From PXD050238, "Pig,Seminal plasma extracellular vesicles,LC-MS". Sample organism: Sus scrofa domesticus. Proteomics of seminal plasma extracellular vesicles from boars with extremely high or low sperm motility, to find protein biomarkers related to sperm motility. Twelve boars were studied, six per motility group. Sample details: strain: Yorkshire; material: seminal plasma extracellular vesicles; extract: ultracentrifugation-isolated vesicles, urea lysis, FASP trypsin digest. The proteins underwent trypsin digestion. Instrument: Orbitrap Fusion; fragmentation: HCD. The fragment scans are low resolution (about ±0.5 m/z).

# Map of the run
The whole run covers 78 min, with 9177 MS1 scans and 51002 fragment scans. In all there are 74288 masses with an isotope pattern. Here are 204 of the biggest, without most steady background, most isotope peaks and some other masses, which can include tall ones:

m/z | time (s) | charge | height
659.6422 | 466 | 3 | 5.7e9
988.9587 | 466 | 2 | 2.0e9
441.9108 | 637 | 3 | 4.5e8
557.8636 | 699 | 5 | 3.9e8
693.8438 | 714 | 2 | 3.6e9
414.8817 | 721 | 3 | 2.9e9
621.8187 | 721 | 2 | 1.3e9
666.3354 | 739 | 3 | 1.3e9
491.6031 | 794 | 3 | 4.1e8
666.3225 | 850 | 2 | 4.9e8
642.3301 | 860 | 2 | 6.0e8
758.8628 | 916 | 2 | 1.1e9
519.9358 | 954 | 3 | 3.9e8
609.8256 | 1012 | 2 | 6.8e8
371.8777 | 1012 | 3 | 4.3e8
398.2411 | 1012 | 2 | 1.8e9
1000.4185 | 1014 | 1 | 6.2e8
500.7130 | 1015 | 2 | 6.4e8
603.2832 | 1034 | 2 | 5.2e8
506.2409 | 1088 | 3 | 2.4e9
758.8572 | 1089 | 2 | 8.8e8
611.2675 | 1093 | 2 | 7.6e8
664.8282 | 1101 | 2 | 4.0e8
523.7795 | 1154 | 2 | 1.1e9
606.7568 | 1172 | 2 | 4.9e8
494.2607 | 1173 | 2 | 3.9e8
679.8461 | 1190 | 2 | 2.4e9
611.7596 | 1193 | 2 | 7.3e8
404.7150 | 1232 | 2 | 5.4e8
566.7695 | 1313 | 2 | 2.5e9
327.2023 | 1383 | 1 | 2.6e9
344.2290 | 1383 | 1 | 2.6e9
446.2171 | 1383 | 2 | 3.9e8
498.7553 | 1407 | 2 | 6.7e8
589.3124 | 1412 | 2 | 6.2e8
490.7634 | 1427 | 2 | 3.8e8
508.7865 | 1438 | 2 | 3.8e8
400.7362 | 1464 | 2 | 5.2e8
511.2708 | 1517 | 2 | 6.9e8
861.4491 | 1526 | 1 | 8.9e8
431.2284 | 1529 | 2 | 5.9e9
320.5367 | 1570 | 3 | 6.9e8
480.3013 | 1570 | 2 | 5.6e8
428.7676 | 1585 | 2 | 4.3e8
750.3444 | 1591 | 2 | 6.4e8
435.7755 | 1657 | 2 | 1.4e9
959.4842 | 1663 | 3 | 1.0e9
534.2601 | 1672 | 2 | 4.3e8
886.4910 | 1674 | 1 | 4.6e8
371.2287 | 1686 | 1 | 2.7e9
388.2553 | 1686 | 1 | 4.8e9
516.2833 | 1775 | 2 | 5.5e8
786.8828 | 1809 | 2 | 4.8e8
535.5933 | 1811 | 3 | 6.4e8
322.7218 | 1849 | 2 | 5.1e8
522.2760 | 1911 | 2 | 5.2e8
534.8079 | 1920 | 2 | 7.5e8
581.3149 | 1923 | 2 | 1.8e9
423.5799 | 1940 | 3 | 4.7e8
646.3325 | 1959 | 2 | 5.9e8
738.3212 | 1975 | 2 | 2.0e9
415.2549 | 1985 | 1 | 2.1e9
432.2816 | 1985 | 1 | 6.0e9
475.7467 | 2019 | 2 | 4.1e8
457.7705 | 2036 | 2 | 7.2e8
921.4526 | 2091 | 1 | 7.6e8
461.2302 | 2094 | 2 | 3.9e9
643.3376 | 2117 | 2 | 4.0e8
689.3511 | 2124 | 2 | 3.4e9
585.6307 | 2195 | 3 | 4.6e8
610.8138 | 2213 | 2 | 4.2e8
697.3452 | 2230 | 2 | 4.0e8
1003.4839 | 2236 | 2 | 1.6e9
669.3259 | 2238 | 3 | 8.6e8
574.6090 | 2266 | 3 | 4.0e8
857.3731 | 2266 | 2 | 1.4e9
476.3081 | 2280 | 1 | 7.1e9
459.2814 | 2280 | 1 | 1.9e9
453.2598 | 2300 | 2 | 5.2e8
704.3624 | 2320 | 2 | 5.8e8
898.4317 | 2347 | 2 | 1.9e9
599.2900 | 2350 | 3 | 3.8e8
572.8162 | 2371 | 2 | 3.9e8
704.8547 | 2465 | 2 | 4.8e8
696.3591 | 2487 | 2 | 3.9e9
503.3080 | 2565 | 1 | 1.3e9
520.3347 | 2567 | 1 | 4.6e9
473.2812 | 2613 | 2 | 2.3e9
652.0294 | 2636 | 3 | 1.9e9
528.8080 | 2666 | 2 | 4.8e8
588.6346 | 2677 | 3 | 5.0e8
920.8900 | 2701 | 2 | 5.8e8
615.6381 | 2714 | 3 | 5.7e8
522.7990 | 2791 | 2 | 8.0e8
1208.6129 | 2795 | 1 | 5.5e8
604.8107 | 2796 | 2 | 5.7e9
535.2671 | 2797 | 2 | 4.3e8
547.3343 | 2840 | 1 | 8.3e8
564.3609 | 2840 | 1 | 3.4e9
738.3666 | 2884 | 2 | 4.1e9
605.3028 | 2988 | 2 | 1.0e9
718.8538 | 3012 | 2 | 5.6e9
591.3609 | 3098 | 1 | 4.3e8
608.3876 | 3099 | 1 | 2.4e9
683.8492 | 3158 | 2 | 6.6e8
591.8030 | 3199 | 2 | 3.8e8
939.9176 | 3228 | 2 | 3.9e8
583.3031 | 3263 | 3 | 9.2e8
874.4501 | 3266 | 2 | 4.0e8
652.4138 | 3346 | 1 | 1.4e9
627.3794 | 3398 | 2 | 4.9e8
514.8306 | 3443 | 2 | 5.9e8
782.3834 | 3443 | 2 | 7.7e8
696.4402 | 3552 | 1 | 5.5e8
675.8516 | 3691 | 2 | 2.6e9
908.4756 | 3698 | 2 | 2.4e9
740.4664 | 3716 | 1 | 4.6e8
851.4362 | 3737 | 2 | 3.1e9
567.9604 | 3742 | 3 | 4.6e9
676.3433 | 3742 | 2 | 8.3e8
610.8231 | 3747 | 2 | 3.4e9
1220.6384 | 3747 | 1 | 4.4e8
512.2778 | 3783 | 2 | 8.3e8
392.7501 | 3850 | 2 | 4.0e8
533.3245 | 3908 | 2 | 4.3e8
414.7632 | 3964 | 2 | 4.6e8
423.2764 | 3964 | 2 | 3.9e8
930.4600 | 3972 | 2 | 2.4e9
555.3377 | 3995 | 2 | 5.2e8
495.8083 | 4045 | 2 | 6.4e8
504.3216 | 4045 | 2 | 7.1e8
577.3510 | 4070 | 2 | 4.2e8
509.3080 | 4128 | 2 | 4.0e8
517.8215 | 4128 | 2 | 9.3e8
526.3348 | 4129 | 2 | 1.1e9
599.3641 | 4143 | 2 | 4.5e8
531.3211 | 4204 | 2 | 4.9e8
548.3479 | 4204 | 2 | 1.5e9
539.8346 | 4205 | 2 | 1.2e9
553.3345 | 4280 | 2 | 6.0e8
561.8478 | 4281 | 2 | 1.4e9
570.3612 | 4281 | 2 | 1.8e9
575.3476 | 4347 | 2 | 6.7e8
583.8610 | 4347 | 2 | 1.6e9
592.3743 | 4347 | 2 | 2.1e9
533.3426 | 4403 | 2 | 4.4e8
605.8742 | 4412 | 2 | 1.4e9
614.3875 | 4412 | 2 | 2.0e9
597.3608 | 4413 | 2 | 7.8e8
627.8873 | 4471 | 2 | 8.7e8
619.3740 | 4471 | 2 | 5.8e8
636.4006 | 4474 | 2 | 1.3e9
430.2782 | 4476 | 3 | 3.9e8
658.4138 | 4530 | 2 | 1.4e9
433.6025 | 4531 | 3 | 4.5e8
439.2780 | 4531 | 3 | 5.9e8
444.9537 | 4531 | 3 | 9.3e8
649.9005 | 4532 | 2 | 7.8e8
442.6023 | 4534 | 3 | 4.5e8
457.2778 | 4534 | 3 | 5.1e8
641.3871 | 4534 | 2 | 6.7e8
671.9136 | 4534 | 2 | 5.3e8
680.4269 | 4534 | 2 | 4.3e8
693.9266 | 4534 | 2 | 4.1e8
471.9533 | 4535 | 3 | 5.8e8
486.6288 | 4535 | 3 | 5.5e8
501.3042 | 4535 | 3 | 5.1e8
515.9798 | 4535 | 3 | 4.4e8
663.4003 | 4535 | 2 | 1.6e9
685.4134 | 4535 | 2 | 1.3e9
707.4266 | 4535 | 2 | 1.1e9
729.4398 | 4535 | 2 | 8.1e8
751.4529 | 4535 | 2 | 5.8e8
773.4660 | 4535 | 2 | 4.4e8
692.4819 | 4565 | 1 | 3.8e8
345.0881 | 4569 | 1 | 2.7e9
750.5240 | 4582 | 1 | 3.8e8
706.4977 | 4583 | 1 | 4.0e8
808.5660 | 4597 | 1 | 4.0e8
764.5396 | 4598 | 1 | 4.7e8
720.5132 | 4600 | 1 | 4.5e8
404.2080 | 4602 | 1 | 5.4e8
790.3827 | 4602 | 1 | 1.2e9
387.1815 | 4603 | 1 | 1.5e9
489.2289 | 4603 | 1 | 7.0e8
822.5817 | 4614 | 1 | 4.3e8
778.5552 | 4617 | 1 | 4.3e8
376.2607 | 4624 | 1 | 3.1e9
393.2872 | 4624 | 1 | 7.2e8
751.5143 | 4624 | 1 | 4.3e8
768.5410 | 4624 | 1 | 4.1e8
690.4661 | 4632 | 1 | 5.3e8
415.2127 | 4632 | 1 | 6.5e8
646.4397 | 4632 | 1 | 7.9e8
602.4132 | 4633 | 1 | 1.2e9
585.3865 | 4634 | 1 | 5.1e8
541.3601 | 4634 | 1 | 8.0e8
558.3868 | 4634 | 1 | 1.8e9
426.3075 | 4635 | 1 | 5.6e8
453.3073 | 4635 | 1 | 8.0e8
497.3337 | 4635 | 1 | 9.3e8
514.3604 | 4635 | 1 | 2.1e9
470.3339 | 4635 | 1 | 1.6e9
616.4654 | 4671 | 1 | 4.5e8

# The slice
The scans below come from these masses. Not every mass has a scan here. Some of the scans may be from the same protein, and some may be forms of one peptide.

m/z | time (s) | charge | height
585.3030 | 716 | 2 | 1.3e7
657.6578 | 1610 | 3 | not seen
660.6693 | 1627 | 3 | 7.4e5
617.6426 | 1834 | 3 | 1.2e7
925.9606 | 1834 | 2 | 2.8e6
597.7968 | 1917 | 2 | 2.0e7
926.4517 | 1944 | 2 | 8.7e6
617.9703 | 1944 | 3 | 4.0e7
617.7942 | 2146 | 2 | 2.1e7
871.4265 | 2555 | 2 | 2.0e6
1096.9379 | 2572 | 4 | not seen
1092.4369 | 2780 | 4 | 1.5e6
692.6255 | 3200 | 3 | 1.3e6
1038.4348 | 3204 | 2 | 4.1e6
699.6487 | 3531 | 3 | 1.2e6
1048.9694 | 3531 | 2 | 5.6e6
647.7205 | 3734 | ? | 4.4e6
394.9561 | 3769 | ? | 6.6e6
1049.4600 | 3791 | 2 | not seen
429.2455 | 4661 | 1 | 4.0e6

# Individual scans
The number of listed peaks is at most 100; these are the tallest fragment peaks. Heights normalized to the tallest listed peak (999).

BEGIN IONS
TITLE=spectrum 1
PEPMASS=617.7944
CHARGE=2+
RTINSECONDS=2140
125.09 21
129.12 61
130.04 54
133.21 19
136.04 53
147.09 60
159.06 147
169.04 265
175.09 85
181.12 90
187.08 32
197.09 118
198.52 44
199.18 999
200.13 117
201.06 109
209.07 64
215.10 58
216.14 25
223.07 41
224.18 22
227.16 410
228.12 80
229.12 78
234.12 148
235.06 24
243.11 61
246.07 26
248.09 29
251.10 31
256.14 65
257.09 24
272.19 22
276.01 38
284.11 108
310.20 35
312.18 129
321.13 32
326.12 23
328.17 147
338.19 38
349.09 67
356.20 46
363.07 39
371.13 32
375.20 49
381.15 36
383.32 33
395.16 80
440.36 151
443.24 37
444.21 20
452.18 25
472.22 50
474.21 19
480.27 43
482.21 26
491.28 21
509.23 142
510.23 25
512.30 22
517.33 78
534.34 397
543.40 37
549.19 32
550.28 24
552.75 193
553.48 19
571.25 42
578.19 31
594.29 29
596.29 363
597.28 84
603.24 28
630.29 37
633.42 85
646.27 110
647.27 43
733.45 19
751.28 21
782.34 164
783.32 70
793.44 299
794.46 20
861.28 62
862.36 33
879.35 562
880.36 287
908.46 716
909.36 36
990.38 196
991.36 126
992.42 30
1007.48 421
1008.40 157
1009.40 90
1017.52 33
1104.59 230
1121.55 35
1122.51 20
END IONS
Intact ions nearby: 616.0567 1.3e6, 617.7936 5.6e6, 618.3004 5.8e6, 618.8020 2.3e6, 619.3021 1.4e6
Interpreted peaks:
147.09	y1 +K
234.12	y2 +S
349.09	y3 +N(+0.98)
509.23	y4 +C(+57.02)
596.29	y5 +S
782.34	y6 +W
879.35	y7 +P
440.36	y7^2
1008.40	y8 +E
1121.55	y9 +I
227.16	b2 +LI
356.20	b3 +E
129.12	y1-H2O
491.28	y4-H2O
578.19	y5-H2O
861.28	y7-H2O
990.38	y8-H2O
209.07	b2-H2O
338.19	b3-H2O
199.18	a2
328.17	a3
159.06	imm(W)
510.23	y4+i
597.28	y5+i
783.32	y6+i
880.36	y7+i
1009.40	y8+i
1122.51	y9+i
Rank 1: LIEPWSC(+57.02)N(+0.98)SK [0.99]
Source protein: Transmembrane protease serine 2 (TMPRSS2, A0A8D1IEY6)

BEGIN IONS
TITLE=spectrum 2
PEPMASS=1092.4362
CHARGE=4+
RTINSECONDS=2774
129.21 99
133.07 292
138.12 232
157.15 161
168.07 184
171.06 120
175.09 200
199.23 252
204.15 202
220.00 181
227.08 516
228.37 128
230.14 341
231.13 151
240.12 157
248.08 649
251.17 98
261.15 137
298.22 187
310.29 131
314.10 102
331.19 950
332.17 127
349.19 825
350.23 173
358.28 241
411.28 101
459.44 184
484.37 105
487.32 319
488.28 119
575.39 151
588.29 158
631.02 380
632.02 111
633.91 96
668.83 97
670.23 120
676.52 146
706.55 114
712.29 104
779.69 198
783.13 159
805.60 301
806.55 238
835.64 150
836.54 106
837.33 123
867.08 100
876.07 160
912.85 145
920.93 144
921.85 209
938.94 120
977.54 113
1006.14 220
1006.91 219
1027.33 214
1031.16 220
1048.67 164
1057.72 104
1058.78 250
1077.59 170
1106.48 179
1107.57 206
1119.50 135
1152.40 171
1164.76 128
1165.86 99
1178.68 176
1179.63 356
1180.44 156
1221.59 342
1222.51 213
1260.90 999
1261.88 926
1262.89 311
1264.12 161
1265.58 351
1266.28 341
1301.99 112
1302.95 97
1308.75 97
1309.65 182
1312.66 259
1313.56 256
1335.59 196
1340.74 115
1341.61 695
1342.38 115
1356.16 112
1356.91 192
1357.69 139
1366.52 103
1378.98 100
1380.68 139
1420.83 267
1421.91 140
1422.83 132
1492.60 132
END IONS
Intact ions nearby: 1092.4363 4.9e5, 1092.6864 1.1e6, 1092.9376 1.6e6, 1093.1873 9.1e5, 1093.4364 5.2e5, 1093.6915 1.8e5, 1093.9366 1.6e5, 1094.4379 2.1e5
Interpreted peaks:
676.52	y5
805.60	y6 +E
1260.90	y11
631.02	y11^2
1420.83	y12 +C(+57.02)
779.69	y13^2 +H
1058.78	y18^2
1492.60	y25^2
1221.59	y32^3
248.08	b2 +C(+57.02)S
349.19	b3 +T
575.39	b5 +PE
706.55	b6 +M
835.64	b7 +E
350.23	b3+i
1261.88	y11+i
1421.91	y12+i
Rank 1: C(+57.02)STPEMEC(+57.02)GSSGTC(+57.02)ISPSHWC(+57.02)DGILHC(+57.02)PGGEDENQC(+57.02)VR [0.90]
Source protein: Transmembrane protease serine 2 (TMPRSS2, A0A8D1IEY6)

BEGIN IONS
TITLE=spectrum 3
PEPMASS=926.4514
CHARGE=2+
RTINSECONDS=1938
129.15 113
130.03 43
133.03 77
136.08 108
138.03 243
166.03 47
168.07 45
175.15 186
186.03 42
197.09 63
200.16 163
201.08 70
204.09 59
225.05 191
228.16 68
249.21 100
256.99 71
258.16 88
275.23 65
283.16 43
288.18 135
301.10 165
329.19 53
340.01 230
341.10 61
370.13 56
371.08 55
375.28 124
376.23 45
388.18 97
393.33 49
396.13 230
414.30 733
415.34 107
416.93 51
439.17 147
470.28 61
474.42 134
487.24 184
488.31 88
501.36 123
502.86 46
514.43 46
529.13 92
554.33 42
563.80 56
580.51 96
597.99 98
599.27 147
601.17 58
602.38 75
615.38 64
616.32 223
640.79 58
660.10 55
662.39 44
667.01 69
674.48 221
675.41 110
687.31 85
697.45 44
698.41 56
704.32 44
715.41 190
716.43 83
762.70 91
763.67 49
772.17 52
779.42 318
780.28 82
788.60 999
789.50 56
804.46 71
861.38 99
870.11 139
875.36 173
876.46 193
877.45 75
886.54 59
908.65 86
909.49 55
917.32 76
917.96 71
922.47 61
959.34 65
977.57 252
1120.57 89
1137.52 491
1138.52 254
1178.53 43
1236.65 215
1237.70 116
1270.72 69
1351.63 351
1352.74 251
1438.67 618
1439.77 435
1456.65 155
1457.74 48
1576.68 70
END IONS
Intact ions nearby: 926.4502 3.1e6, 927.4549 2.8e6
Interpreted peaks:
175.15	y1 +R
288.18	y2 +L
375.28	y3 +S
474.42	y4 +V
674.48	y6 +TV
789.50	y7 +N(+0.98)
876.46	y8 +S
977.57	y9 +T
1137.52	y10 +C(+57.02)
1236.65	y11 +V
1351.63	y12 +D
1438.67	y13 +S
788.60	y14^2 +H
870.11	y15^2 +Y
414.30	b3 +LYH
501.36	b4 +S
616.32	b5 +D
715.41	b6 +V
875.36	b7 +C(+57.02)
1178.53	b10 +TSN(+0.98)
1120.57	y10-NH3
779.42	y14-H2O^2
396.13	b3-H2O
599.27	b5-NH3
697.45	b6-H2O
249.21	a2
687.31	a6
136.08	imm(Y)
376.23	y3+i
415.34	b3+i
675.41	y6+i
716.43	b6+i
877.45	y8+i
1138.52	y10+i
1237.70	y11+i
1352.74	y12+i
1439.77	y13+i
Rank 1: LYHSDVC(+57.02)TSN(+0.98)TVVSLR [0.98]
Source protein: Transmembrane protease serine 2 (TMPRSS2, A0A8D1IEY6)

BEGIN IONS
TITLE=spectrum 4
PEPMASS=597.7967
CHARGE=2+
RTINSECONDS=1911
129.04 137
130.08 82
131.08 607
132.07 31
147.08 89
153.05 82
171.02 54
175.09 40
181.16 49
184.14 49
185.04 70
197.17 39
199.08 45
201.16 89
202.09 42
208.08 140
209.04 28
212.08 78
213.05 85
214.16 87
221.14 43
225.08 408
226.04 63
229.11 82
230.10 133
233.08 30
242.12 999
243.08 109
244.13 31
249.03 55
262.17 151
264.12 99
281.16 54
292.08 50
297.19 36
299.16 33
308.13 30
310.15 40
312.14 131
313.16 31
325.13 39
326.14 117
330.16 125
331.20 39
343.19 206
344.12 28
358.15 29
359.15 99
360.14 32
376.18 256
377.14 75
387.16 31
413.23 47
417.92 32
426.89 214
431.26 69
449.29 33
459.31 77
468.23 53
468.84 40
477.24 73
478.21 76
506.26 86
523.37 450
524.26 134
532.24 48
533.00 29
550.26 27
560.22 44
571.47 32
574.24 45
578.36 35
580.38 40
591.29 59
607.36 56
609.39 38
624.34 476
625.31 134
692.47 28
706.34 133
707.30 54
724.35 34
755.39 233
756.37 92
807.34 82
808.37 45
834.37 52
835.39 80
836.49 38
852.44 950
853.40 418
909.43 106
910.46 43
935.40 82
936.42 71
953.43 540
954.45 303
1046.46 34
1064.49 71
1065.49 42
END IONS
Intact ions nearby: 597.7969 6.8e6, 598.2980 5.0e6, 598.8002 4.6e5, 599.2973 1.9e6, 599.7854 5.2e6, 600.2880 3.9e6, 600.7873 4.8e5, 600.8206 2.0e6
Interpreted peaks:
147.08	y1 +K
262.17	y2 +D
376.18	y3 +N
523.37	y4 +F
624.34	y5 +T
755.39	y6 +M
852.44	y7 +P
426.89	y7^2
953.43	y8 +T
242.12	b2 +LQ
343.19	b3 +T
571.47	b5 +PM
129.04	y1-H2O
359.15	y3-NH3
506.26	y4-NH3
607.36	y5-NH3
834.37	y7-H2O
835.39	y7-NH3
935.40	y8-H2O
1064.49	y9-NH3
225.08	b2-NH3
325.13	b3-H2O
326.14	b3-NH3
214.16	a2
360.14	y3-NH3+i
377.14	y3+i
524.26	y4+i
625.31	y5+i
756.37	y6+i
836.49	y7-NH3+i
853.40	y7+i
954.45	y8+i
1065.49	y9-NH3+i
Rank 1: LQTPMTFNDK [0.99]
Source protein: Transmembrane protease serine 2 (TMPRSS2, A0A8D1IEY6)

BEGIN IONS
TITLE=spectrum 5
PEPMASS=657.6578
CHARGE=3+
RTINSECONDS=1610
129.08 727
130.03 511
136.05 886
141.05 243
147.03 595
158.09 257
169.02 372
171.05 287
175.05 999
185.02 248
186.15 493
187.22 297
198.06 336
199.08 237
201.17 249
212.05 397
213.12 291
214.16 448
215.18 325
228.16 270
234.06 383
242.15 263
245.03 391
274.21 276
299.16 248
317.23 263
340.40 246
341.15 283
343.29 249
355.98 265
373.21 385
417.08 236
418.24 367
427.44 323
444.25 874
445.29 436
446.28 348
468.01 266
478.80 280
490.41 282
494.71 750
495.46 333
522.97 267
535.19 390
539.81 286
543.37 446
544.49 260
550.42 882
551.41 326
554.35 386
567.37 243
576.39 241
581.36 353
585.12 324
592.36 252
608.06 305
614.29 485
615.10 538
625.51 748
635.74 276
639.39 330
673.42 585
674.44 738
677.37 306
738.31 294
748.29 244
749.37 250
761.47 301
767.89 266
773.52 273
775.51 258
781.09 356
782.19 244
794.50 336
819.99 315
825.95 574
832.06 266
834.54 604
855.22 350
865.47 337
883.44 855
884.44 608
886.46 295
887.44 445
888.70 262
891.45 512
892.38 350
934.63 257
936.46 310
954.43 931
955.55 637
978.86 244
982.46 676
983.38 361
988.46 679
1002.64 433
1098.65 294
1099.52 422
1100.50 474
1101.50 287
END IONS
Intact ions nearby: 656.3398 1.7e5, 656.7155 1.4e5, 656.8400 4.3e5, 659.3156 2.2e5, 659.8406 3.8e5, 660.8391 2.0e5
Interpreted peaks:
147.03	y1 +K
234.06	y2 +S
535.19	y5 +SDV
834.54	y8 +GLE
891.45	y9 +G
988.46	y10 +P
494.71	y10^2
245.03	b2 +ED
883.44	b9
982.46	b10 +V
129.08	y1-H2O
738.31	b7-NH3
884.44	b9+i
892.38	y9+i
983.38	b10+i
Rank 1: EDEARPGAGVPGGLESDVSK picked at isotope +1 [0.99]
Source protein: Rho GTPase-activating protein 27 (ARHGAP27, A0A8D1CCU0)

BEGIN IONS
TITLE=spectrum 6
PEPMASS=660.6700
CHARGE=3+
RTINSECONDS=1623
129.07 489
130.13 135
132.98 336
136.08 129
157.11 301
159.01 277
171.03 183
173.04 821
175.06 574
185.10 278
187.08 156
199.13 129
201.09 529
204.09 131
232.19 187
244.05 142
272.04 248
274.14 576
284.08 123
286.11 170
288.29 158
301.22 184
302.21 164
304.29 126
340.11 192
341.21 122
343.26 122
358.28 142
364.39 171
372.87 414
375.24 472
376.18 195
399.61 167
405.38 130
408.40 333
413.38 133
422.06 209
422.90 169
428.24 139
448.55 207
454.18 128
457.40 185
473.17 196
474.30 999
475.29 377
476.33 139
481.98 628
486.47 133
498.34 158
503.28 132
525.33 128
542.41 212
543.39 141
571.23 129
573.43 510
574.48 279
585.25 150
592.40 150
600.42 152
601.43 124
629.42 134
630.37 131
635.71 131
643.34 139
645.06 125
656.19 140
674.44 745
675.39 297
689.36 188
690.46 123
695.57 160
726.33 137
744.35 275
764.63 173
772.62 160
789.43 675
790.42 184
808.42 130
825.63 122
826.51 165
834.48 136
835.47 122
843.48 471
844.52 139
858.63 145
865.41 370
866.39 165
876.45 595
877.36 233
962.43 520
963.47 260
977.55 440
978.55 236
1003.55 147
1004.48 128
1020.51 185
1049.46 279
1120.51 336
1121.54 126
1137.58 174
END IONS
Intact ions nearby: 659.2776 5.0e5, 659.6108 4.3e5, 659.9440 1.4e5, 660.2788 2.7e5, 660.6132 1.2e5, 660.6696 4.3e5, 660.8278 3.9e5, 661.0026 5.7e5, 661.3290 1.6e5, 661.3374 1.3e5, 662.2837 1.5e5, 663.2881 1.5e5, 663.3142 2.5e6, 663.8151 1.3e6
Relative to scan 3, this peptide measures about 128.10 Da heavier. Recurring here: scan 3's y2, y3, y4, y6, y7, y8, y9 and y10. Shifted by that mass: that scan's b3 to 542.41 (b4 here), b4 to 629.42 (b5 here), b5 to 744.35 (b6 here), b6 to 843.48 (b7 here), b7 to 1003.55 (b8 here).
Interpreted peaks:
175.06	y1 +R
288.29	y2 +L
375.24	y3 +S
474.30	y4 +V
573.43	y5 +V
674.44	y6 +T
789.43	y7 +N(+0.98)
876.45	y8 +S
977.55	y9 +T
1137.58	y10 +C(+57.02)
542.41	b4
629.42	b5 +S
744.35	b6 +D
372.87	b6^2
843.48	b7 +V
1003.55	b8 +C(+57.02)
157.11	y1-H2O
525.33	b4-NH3
726.33	b6-H2O
136.08	imm(Y)
475.29	y4+i
675.39	y6+i
790.42	y7+i
844.52	b7+i
877.36	y8+i
978.55	y9+i
Rank 1: KLYHSDVC(+57.02)TSN(+0.98)TVVSLR [0.98]
Source protein: Transmembrane protease serine 2 (TMPRSS2, A0A8D1IEY6)

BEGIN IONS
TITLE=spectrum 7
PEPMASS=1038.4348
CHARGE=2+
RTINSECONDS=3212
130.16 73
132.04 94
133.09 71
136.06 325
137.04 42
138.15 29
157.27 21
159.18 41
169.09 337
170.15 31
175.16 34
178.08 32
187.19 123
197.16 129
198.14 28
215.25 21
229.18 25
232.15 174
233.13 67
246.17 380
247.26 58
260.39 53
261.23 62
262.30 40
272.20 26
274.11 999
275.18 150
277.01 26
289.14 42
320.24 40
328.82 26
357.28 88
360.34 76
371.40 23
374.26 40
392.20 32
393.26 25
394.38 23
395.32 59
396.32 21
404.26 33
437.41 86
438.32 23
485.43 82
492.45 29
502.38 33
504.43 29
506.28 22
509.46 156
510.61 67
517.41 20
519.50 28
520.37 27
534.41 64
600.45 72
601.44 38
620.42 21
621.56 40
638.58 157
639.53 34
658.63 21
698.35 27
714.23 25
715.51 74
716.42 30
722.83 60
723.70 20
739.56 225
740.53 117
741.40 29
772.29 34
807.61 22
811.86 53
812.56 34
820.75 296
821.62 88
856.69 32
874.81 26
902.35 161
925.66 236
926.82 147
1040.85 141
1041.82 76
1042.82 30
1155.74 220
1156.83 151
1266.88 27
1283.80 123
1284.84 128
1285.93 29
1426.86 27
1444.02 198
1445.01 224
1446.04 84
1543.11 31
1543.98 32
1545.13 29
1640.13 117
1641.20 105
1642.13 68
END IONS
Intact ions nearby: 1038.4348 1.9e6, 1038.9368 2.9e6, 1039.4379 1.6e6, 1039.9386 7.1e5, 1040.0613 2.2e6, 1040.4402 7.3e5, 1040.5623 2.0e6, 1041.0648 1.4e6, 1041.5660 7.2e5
Interpreted peaks:
395.32	y3 +YGR
509.46	y4 +N
638.58	y5 +E
739.56	y6 +T
925.66	y7 +W
1040.85	y8 +D
1155.74	y9 +D
1283.80	y10 +Q
1640.13	y13 +PVC(+57.02)
820.75	y13^2
902.35	y14^2 +Y
437.41	b3 +SWY
534.41	b4 +P
157.27	y1-H2O
492.45	y4-NH3
621.56	y5-NH3
1426.86	y11-NH3
246.17	a2
396.32	y3+i
438.32	b3+i
510.61	y4+i
639.53	y5+i
740.53	y6+i
926.82	y7+i
1041.82	y8+i
1156.83	y9+i
1641.20	y13+i
Rank 1: SWYPVC(+57.02)QDDWTENYGR [0.99]
Source protein: Transmembrane protease serine 2 (TMPRSS2, A0A8D1IEY6)

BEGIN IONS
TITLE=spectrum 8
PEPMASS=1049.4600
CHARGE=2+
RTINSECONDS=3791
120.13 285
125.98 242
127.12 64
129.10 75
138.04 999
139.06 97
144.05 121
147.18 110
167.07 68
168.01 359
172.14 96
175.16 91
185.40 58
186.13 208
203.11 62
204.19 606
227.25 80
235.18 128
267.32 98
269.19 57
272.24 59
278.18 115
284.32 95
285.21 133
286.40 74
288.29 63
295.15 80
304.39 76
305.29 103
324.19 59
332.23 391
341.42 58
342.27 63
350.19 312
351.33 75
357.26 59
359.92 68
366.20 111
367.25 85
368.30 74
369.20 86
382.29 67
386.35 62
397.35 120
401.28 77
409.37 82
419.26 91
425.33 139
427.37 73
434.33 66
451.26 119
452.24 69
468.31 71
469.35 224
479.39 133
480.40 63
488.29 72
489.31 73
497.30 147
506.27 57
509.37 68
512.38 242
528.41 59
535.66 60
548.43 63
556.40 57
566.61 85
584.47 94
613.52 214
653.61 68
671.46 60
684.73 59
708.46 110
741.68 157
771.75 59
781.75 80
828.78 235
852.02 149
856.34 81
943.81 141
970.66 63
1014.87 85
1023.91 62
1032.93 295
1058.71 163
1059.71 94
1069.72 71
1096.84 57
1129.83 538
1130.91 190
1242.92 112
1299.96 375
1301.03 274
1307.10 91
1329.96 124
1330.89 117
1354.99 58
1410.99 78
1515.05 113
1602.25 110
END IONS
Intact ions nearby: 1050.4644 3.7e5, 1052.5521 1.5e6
Interpreted peaks:
147.18	y1 +K
278.18	y2 +M
425.33	y3 +F
512.38	y4 +S
613.52	y5 +T
684.73	y6 +A
741.68	y7 +G
828.78	y8 +S
943.81	y9 +D
1058.71	y10 +D
1129.83	y11 +A
1242.92	y12 +I
1299.96	y13 +G
1515.05	y15 +SQ
203.11	b2 +N(+0.98)S
350.19	b3 +F
497.30	b4 +F
584.47	b5 +S
671.46	b6 +S
856.34	b8 +QG
1410.99	y14-NH3
185.40	b2-H2O
186.13	b2-NH3
332.23	b3-H2O
479.39	b4-H2O
566.61	b5-H2O
653.61	b6-H2O
781.75	b7-H2O
175.16	a2
469.35	a4
771.75	a7
120.13	imm(F)
351.33	b3+i
1059.71	y10+i
1130.91	y11+i
1301.03	y13+i
Rank 1: N(+0.98)SFFSSQGIADDSGATSFMK [0.98]
Source protein: Transmembrane protease serine 2 (TMPRSS2, A0A8D1IEY6)

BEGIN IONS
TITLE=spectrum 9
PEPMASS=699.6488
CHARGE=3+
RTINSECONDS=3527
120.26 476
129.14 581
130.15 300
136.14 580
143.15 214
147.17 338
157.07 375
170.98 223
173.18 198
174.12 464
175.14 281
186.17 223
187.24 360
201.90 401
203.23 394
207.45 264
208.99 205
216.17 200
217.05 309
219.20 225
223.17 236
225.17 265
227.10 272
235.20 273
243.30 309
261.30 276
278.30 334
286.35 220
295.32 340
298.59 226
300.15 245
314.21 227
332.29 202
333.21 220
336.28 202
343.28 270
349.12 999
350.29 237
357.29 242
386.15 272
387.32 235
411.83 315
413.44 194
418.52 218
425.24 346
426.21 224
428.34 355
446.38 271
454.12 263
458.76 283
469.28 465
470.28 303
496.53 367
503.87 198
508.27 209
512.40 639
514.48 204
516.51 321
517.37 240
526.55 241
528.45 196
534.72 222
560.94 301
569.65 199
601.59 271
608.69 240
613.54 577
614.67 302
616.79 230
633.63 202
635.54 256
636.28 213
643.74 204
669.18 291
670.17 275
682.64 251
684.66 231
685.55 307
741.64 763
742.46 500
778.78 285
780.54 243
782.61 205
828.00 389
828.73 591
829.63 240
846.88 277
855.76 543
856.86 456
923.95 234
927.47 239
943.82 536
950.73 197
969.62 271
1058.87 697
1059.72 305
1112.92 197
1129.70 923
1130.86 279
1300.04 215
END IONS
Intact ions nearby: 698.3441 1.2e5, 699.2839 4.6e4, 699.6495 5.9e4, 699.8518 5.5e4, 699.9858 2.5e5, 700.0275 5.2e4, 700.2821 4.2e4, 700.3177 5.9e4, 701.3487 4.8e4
Relative to scan 8, the neutral mass is about 0.98 Da lighter. The peaks in common include that scan's y4, y5, y6, y7, y8, y9, y10 and y11.
Interpreted peaks:
147.17	y1 +K
278.30	y2 +M
425.24	y3 +F
512.40	y4 +S
613.54	y5 +T
684.66	y6 +A
741.64	y7 +G
828.73	y8 +S
943.82	y9 +D
1058.87	y10 +D
1129.70	y11 +A
496.53	b4
855.76	b8
635.54	b12^2
261.30	y2-NH3
332.29	b3-NH3
780.54	b7-H2O
950.73	b9-H2O
120.26	imm(F)
614.67	y5+i
829.63	y8+i
1059.72	y10+i
1130.86	y11+i
Rank 1: NSFFSSQGIADDSGATSFMK [0.99]
Source protein: Transmembrane protease serine 2 (TMPRSS2, A0A8D1IEY6)

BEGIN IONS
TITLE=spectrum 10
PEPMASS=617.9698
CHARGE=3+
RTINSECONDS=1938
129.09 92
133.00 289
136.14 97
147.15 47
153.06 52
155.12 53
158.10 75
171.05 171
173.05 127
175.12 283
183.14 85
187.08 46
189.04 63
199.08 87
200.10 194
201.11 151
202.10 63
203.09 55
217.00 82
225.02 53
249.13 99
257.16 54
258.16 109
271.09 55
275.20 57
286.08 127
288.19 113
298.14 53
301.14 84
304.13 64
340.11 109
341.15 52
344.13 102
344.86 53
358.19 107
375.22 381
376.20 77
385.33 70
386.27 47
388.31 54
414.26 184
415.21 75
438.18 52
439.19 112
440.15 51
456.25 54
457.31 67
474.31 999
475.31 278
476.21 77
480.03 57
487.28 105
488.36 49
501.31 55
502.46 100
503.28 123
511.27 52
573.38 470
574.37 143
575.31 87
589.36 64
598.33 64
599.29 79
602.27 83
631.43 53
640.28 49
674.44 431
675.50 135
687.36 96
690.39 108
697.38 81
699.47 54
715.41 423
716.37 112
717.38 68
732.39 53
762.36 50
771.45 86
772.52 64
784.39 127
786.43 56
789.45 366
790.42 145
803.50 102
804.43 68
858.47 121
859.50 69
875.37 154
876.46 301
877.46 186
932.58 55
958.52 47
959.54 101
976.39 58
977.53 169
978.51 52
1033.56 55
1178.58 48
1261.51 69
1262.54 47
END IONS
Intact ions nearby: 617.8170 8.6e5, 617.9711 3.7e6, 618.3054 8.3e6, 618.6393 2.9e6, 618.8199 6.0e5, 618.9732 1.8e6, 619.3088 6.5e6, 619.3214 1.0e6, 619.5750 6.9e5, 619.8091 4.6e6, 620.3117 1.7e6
The same neutral mass as scan 3, in a different charge state and at about the same time. The peaks in common include scan 3's y1, y2, y3, y4, y6, y7, y8 and y9.
Interpreted peaks:
175.12	y1 +R
288.19	y2 +L
375.22	y3 +S
474.31	y4 +V
573.38	y5 +V
674.44	y6 +T
789.45	y7 +N(+0.98)
876.46	y8 +S
439.19	y8^2
977.53	y9 +T
414.26	b3 +LYH
501.31	b4 +S
715.41	b6 +DV
875.37	b7 +C(+57.02)
976.39	b8 +T
1178.58	b10 +SN(+0.98)
640.28	b11^2 +T
158.10	y1-NH3
456.25	y4-H2O
457.31	y4-NH3
771.45	y7-H2O
858.47	y8-H2O
959.54	y9-H2O
598.33	b5-H2O
697.38	b6-H2O
1261.51	b11-H2O
249.13	a2
687.36	a6
358.19	y3-NH3 or b6^2
136.14	imm(Y)
376.20	y3+i
475.31	y4+i
574.37	y5+i
675.50	y6+i
716.37	b6+i
790.42	y7+i
877.46	y8+i
978.51	y9+i
Rank 1: LYHSDVC(+57.02)TSN(+0.98)TVVSLR [0.98]
Source protein: Transmembrane protease serine 2 (TMPRSS2, A0A8D1IEY6)

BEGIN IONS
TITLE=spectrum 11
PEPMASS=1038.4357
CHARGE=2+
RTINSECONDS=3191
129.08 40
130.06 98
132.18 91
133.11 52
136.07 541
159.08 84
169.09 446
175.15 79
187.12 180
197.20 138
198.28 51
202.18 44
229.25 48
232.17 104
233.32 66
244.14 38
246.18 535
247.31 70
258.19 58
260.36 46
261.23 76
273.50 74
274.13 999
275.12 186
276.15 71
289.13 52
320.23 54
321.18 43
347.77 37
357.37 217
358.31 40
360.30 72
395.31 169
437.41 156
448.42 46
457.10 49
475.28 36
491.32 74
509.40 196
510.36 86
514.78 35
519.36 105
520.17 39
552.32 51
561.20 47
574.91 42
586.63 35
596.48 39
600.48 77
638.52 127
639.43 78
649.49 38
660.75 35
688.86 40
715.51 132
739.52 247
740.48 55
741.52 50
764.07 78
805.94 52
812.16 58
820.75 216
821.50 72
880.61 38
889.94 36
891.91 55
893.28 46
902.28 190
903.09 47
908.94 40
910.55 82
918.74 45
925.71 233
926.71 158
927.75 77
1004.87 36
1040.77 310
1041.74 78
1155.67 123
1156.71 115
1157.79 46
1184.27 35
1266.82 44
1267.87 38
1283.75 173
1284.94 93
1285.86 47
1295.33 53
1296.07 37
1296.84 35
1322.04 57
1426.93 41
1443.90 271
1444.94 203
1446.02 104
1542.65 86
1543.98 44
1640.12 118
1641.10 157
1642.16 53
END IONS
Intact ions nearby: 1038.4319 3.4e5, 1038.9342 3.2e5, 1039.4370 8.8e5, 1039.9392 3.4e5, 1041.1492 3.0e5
Same precursor as scan 7 and at about the same time. The peaks in common include scan 7's y6, y7, y8, y9, y10, y13, y13^2 and y14^2.
Interpreted peaks:
175.15	y1 +R
232.17	y2 +G
395.31	y3 +Y
509.40	y4 +N
638.52	y5 +E
739.52	y6 +T
925.71	y7 +W
1040.77	y8 +D
1155.67	y9 +D
1283.75	y10 +Q
1443.90	y11 +C(+57.02)
1542.65	y12 +V
1640.12	y13 +P
820.75	y13^2
902.28	y14^2 +Y
274.13	b2 +SW
437.41	b3 +Y
1266.82	y10-NH3
246.18	a2
136.07	imm(Y)
159.08	imm(W)
510.36	y4+i
740.48	y6+i
926.71	y7+i
1041.74	y8+i
1267.87	y10-NH3+i
1284.94	y10+i
1444.94	y11+i
Rank 1: SWYPVC(+57.02)QDDWTENYGR [0.99]
Source protein: Transmembrane protease serine 2 (TMPRSS2, A0A8D1IEY6)

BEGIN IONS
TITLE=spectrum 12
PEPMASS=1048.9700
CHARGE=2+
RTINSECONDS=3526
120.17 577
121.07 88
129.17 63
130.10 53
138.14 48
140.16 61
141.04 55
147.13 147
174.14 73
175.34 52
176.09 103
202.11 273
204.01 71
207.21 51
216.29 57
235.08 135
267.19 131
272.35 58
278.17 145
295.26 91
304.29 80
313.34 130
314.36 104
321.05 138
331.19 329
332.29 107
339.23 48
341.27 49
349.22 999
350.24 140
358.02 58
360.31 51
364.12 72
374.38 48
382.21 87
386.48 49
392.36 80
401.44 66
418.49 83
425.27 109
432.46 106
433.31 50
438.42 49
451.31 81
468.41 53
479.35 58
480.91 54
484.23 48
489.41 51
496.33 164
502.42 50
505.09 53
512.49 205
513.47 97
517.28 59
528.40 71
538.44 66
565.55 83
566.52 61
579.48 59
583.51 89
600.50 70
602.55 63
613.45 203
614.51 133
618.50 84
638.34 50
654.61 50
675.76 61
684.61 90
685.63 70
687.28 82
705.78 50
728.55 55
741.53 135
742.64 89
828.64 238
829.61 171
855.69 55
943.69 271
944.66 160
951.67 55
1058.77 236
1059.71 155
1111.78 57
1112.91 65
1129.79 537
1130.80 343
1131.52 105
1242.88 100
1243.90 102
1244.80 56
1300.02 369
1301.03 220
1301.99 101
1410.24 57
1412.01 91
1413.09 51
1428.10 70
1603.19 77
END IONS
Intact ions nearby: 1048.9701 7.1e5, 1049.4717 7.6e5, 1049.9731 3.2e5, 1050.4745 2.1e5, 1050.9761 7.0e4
Same neutral mass as scan 9, at another charge and at about the same time. The peaks in common include that scan's y4, y5, y6, y7, y8, y9, y10 and y11.
Interpreted peaks:
147.13	y1 +K
278.17	y2 +M
425.27	y3 +F
512.49	y4 +S
613.45	y5 +T
684.61	y6 +A
741.53	y7 +G
828.64	y8 +S
943.69	y9 +D
1058.77	y10 +D
1129.79	y11 +A
1242.88	y12 +I
1300.02	y13 +G
202.11	b2 +NS
349.22	b3 +F
496.33	b4 +F
583.51	b5 +S
855.69	b8 +SQG
129.17	y1-H2O
1111.78	y11-H2O
331.19	b3-H2O
479.35	b4-NH3
951.67	b9-NH3
174.14	a2
468.41	a4
565.55	b5-H2O or y11^2
120.17	imm(F)
350.24	b3+i
944.66	y9+i
1059.71	y10+i
1130.80	y11+i
1301.03	y13+i
Rank 1: NSFFSSQGIADDSGATSFMK [0.99]
Source protein: Transmembrane protease serine 2 (TMPRSS2, A0A8D1IEY6)

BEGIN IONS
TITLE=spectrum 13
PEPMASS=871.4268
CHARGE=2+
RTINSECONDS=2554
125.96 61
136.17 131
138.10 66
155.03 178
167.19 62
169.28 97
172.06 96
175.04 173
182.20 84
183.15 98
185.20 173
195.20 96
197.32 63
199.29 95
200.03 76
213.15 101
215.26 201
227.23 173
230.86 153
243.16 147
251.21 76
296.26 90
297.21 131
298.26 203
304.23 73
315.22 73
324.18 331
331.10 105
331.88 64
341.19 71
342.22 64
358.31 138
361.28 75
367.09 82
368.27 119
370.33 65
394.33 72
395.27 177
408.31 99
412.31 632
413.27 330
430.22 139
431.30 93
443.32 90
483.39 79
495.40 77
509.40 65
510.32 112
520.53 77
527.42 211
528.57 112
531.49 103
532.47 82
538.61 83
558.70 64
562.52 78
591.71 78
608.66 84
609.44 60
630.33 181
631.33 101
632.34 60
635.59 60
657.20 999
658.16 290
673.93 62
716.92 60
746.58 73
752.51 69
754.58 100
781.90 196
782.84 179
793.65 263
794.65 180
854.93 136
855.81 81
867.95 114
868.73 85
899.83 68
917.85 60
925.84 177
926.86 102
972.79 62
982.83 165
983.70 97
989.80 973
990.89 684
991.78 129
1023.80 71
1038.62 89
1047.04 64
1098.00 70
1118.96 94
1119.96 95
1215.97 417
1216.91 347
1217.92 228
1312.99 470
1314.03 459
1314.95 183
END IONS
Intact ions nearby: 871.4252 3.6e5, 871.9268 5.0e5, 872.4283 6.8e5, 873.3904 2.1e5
Interpreted peaks:
304.23	y2 +ER
531.49	y4 +NL
630.33	y5 +V
793.65	y6 +Y
989.80	y8 +PV
495.40	y8^2
1118.96	y9 +E
1215.97	y10 +P
608.66	y10^2
1312.99	y11 +P
657.20	y11^2
315.22	b3 +QAD
430.22	b4 +D
527.42	b5 +P
972.79	y8-NH3
182.20	b2-H2O
183.15	b2-NH3
297.21	b3-H2O
298.26	b3-NH3
412.31	b4-H2O
509.40	b5-H2O
510.32	b5-NH3
136.17	imm(Y)
990.89	y8+i
1216.91	y10+i
1314.03	y11+i
Rank 1: QADDPPEPVYVNLER [0.99]
Source protein: Rho GTPase-activating protein 27 (ARHGAP27, A0A8D1CCU0)

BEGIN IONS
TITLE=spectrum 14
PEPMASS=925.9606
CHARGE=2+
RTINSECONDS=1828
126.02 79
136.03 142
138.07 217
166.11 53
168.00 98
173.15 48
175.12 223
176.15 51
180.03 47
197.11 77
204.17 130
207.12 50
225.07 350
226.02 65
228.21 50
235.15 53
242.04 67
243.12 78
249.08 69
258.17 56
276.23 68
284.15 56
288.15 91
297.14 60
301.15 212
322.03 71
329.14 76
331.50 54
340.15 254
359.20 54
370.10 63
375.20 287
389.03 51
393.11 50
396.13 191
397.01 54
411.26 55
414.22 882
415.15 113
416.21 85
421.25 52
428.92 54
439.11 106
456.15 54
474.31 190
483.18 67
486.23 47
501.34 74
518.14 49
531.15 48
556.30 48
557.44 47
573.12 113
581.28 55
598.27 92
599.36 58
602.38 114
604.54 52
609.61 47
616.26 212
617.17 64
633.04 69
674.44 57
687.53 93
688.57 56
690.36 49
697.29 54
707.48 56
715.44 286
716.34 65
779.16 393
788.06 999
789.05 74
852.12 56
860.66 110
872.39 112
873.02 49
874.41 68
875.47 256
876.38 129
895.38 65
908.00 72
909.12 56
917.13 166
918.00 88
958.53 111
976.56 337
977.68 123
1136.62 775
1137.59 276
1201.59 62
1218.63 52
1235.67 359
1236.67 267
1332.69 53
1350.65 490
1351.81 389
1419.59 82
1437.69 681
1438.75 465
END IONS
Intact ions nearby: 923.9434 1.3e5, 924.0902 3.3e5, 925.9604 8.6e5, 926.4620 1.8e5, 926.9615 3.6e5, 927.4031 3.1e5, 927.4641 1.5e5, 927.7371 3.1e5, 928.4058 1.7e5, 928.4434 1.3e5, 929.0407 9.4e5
Against scan 10, this peptide measures about 0.98 Da lighter. Shared peaks include scan 10's b3, b4, b6, y1, y2, y3, y4 and y6.
Interpreted peaks:
175.12	y1 +R
288.15	y2 +L
375.20	y3 +S
474.31	y4 +V
674.44	y6 +TV
976.56	y9 +TSN
1136.62	y10 +C(+57.02)
1235.67	y11 +V
1350.65	y12 +D
1437.69	y13 +S
788.06	y14^2 +H
414.22	b3 +LYH
501.34	b4 +S
616.26	b5 +D
715.44	b6 +V
556.30	y5-NH3
1218.63	y11-NH3
1332.69	y12-H2O
860.66	y15-H2O^2
396.13	b3-H2O
483.18	b4-H2O
598.27	b5-H2O
697.29	b6-H2O
249.08	a2
875.47	y8 or b7
958.53	y9-H2O or b8-H2O
917.13	parent-H2O^2
136.03	imm(Y)
397.01	b3-H2O+i
415.15	b3+i
617.17	b5+i
716.34	b6+i
977.68	y9+i
1137.59	y10+i
1236.67	y11+i
1351.81	y12+i
1438.75	y13+i
Rank 1: LYHSDVC(+57.02)TSNTVVSLR [0.99]
Source protein: Transmembrane protease serine 2 (TMPRSS2, A0A8D1IEY6)

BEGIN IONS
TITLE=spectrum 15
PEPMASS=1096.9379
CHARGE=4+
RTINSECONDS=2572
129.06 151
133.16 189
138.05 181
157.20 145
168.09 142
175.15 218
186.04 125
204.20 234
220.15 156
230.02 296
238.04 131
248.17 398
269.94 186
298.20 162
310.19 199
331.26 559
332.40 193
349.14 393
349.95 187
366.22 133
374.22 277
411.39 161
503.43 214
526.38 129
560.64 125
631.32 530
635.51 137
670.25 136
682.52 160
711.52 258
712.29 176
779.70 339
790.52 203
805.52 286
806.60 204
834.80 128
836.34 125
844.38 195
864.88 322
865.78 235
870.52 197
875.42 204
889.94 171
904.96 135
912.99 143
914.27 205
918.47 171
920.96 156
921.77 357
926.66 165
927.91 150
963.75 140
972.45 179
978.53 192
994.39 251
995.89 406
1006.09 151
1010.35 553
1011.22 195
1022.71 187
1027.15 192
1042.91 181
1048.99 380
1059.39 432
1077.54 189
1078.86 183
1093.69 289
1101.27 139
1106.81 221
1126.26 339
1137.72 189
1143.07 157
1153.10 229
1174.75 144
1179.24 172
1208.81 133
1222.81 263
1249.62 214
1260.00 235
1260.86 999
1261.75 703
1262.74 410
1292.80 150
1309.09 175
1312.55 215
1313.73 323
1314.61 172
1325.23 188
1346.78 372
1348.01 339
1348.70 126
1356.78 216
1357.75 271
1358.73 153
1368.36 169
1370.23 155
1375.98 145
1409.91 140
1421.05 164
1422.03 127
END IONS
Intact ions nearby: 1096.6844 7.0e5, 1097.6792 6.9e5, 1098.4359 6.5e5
Interpreted peaks:
175.15	y1 +R
631.32	y11^2
711.52	y12^2 +C(+57.02)
1059.39	y18^2
995.89	y25^3
1077.54	y28^3 +SGT
1313.73	y34^3
248.17	b2 +C(+57.02)S
349.14	b3 +T
157.20	y1-H2O
331.26	b3-H2O
133.16	a1
220.15	a2
921.77	y16^2 or y7
Rank 1: C(+57.02)STPEM(+15.99)EC(+57.02)GSSGTC(+57.02)ISPSHWC(+57.02)DGILHC(+57.02)PGGEDEN(+0.98)QC(+57.02)VR picked at isotope +1 [0.40]; C(+57.02)STPEM(+15.99)EC(+57.02)GSSGTC(+57.02)ISPSHWC(+57.02)DGILHC(+57.02)PGGEDENQC(+57.02)VR picked at isotope +2 [0.35]; C(+57.02)STPEM(+15.99)EC(+57.02)GSSGTC(+57.02)ISPSHWC(+57.02)DGILHC(+57.02)PGGEDENQ(+0.98)C(+57.02)VR picked at isotope +1 [0.15]
The 1 Da shift has two readings: isotope or deamidation.
Source protein: Transmembrane protease serine 2 (TMPRSS2, A0A8D1IEY6)

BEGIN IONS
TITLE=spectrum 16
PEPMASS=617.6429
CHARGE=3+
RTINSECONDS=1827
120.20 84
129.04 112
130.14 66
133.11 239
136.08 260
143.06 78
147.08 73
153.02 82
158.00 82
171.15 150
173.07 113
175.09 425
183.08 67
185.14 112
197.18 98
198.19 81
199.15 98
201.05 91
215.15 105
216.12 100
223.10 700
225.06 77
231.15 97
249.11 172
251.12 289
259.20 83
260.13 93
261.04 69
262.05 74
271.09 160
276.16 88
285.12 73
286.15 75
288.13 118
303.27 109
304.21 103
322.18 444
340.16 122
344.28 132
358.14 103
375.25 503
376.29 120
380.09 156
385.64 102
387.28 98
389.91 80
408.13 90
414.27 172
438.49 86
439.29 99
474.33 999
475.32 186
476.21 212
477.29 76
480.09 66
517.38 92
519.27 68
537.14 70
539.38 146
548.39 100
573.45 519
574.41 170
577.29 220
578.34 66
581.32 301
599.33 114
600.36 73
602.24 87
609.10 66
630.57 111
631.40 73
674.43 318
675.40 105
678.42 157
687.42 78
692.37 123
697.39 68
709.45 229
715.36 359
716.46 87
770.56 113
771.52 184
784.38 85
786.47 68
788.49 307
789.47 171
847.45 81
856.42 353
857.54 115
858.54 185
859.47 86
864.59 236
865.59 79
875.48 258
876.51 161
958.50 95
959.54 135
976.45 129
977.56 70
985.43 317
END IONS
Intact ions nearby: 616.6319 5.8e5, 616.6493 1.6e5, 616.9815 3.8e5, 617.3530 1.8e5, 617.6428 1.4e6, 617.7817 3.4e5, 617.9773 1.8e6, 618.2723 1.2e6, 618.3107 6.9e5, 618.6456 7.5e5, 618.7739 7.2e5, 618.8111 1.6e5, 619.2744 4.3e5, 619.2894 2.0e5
Same neutral mass as scan 14, at another charge and at about the same time. Shared peaks include that scan's b3, b6, y1, y2, y3, y4 and y6.
Interpreted peaks:
175.09	y1 +R
288.13	y2 +L
375.25	y3 +S
474.33	y4 +V
573.45	y5 +V
674.43	y6 +T
788.49	y7 +N
414.27	b3 +LYH
251.12	b4^2 +S
715.36	b6 +DV
976.45	b8 +C(+57.02)T
259.20	b2-H2O
697.39	b6-H2O
687.42	a6
438.49	y8^2 or b7^2
875.48	y8 or b7
136.08	imm(Y)
376.29	y3+i
475.32	y4+i
574.41	y5+i
675.40	y6+i
716.46	b6+i
789.47	y7+i
977.56	b8+i
Rank 1: LYHSDVC(+57.02)TSNTVVSLR [0.99]
Source protein: Transmembrane protease serine 2 (TMPRSS2, A0A8D1IEY6)

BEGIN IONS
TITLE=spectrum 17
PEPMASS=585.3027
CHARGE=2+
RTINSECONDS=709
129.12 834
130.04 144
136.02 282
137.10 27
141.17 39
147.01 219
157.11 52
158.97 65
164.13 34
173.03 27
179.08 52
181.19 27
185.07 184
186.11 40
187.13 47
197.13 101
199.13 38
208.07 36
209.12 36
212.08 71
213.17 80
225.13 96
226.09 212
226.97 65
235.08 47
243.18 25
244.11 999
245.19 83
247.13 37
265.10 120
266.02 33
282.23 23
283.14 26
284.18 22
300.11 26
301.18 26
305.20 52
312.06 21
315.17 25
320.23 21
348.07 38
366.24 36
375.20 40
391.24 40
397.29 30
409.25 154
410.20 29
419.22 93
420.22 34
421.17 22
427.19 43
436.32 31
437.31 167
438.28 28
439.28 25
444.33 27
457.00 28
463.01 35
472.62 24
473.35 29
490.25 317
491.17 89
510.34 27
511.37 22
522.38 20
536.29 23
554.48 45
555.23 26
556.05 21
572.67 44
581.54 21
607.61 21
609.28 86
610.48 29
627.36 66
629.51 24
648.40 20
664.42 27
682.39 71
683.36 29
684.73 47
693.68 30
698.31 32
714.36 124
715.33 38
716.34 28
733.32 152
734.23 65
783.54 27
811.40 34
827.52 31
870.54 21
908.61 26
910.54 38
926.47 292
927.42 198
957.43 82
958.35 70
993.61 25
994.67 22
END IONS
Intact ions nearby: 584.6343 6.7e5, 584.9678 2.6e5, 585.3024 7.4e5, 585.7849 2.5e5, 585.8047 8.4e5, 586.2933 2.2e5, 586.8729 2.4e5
Interpreted peaks:
147.01	y1 +K
244.11	y2 +P
522.38	y4 +YD
733.32	y6 +PN
957.43	y8 +SH
213.17	b2 +VI
300.11	b3 +S
437.31	b4 +H
648.40	b6 +PN
811.40	b7 +Y
926.47	b8 +D
129.12	y1-H2O
226.09	y2-H2O
282.23	b3-H2O
419.22	b4-H2O
185.07	a2
409.25	a4
136.02	imm(Y)
420.22	b4-H2O+i
438.28	b4+i
734.23	y6+i
927.42	b8+i
Rank 1: VISHPNYDPK [0.99]
Source protein: Transmembrane protease serine 2 (TMPRSS2, A0A8D1IEY6)

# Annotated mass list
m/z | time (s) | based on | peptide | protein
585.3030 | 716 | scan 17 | VISHPNYDPK | TMPRSS2
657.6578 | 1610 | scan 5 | EDEARPGAGVPGGLESDVSK picked at isotope +1 | ARHGAP27
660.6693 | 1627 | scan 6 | KLYHSDVC(+57.02)TSN(+0.98)TVVSLR | TMPRSS2
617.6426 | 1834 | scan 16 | LYHSDVC(+57.02)TSNTVVSLR | TMPRSS2
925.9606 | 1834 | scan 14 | LYHSDVC(+57.02)TSNTVVSLR | TMPRSS2
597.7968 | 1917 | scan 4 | LQTPMTFNDK | TMPRSS2
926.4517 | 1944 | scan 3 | LYHSDVC(+57.02)TSN(+0.98)TVVSLR | TMPRSS2
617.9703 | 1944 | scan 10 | LYHSDVC(+57.02)TSN(+0.98)TVVSLR | TMPRSS2
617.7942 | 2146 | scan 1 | LIEPWSC(+57.02)N(+0.98)SK | TMPRSS2
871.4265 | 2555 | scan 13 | QADDPPEPVYVNLER | ARHGAP27
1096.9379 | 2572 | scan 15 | C(+57.02)STPEM(+15.99)EC(+57.02)GSSGTC(+57.02)ISPSHWC(+57.02)DGILHC(+57.02)PGGEDEN(+0.98)QC(+57.02)VR picked at isotope +1 (uncertain) | TMPRSS2
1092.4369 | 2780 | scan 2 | C(+57.02)STPEMEC(+57.02)GSSGTC(+57.02)ISPSHWC(+57.02)DGILHC(+57.02)PGGEDENQC(+57.02)VR | TMPRSS2
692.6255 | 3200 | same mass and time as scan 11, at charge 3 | SWYPVC(+57.02)QDDWTENYGR | TMPRSS2
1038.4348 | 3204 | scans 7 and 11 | SWYPVC(+57.02)QDDWTENYGR | TMPRSS2
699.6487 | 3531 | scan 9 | NSFFSSQGIADDSGATSFMK | TMPRSS2
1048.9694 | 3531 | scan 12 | NSFFSSQGIADDSGATSFMK | TMPRSS2
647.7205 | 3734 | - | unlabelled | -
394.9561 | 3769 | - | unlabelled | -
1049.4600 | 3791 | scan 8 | N(+0.98)SFFSSQGIADDSGATSFMK | TMPRSS2
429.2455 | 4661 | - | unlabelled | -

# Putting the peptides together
- Scans 1, 2, 3, 4, 6, 7, 8, 9, 10, 11, 12, 14, 15, 16 and 17: 8 peptides of Transmembrane protease serine 2 (TMPRSS2, A0A8D1IEY6). These scans cover residues 225-262, 279-294, 304-323, 336-352, 444-453, 464-473 and 517-526 of its 605 residues.
- Scans 5 and 13: 2 peptides of Rho GTPase-activating protein 27 (ARHGAP27, A0A8D1CCU0). These scans cover residues 217-231 and 621-640 of its 863 residues.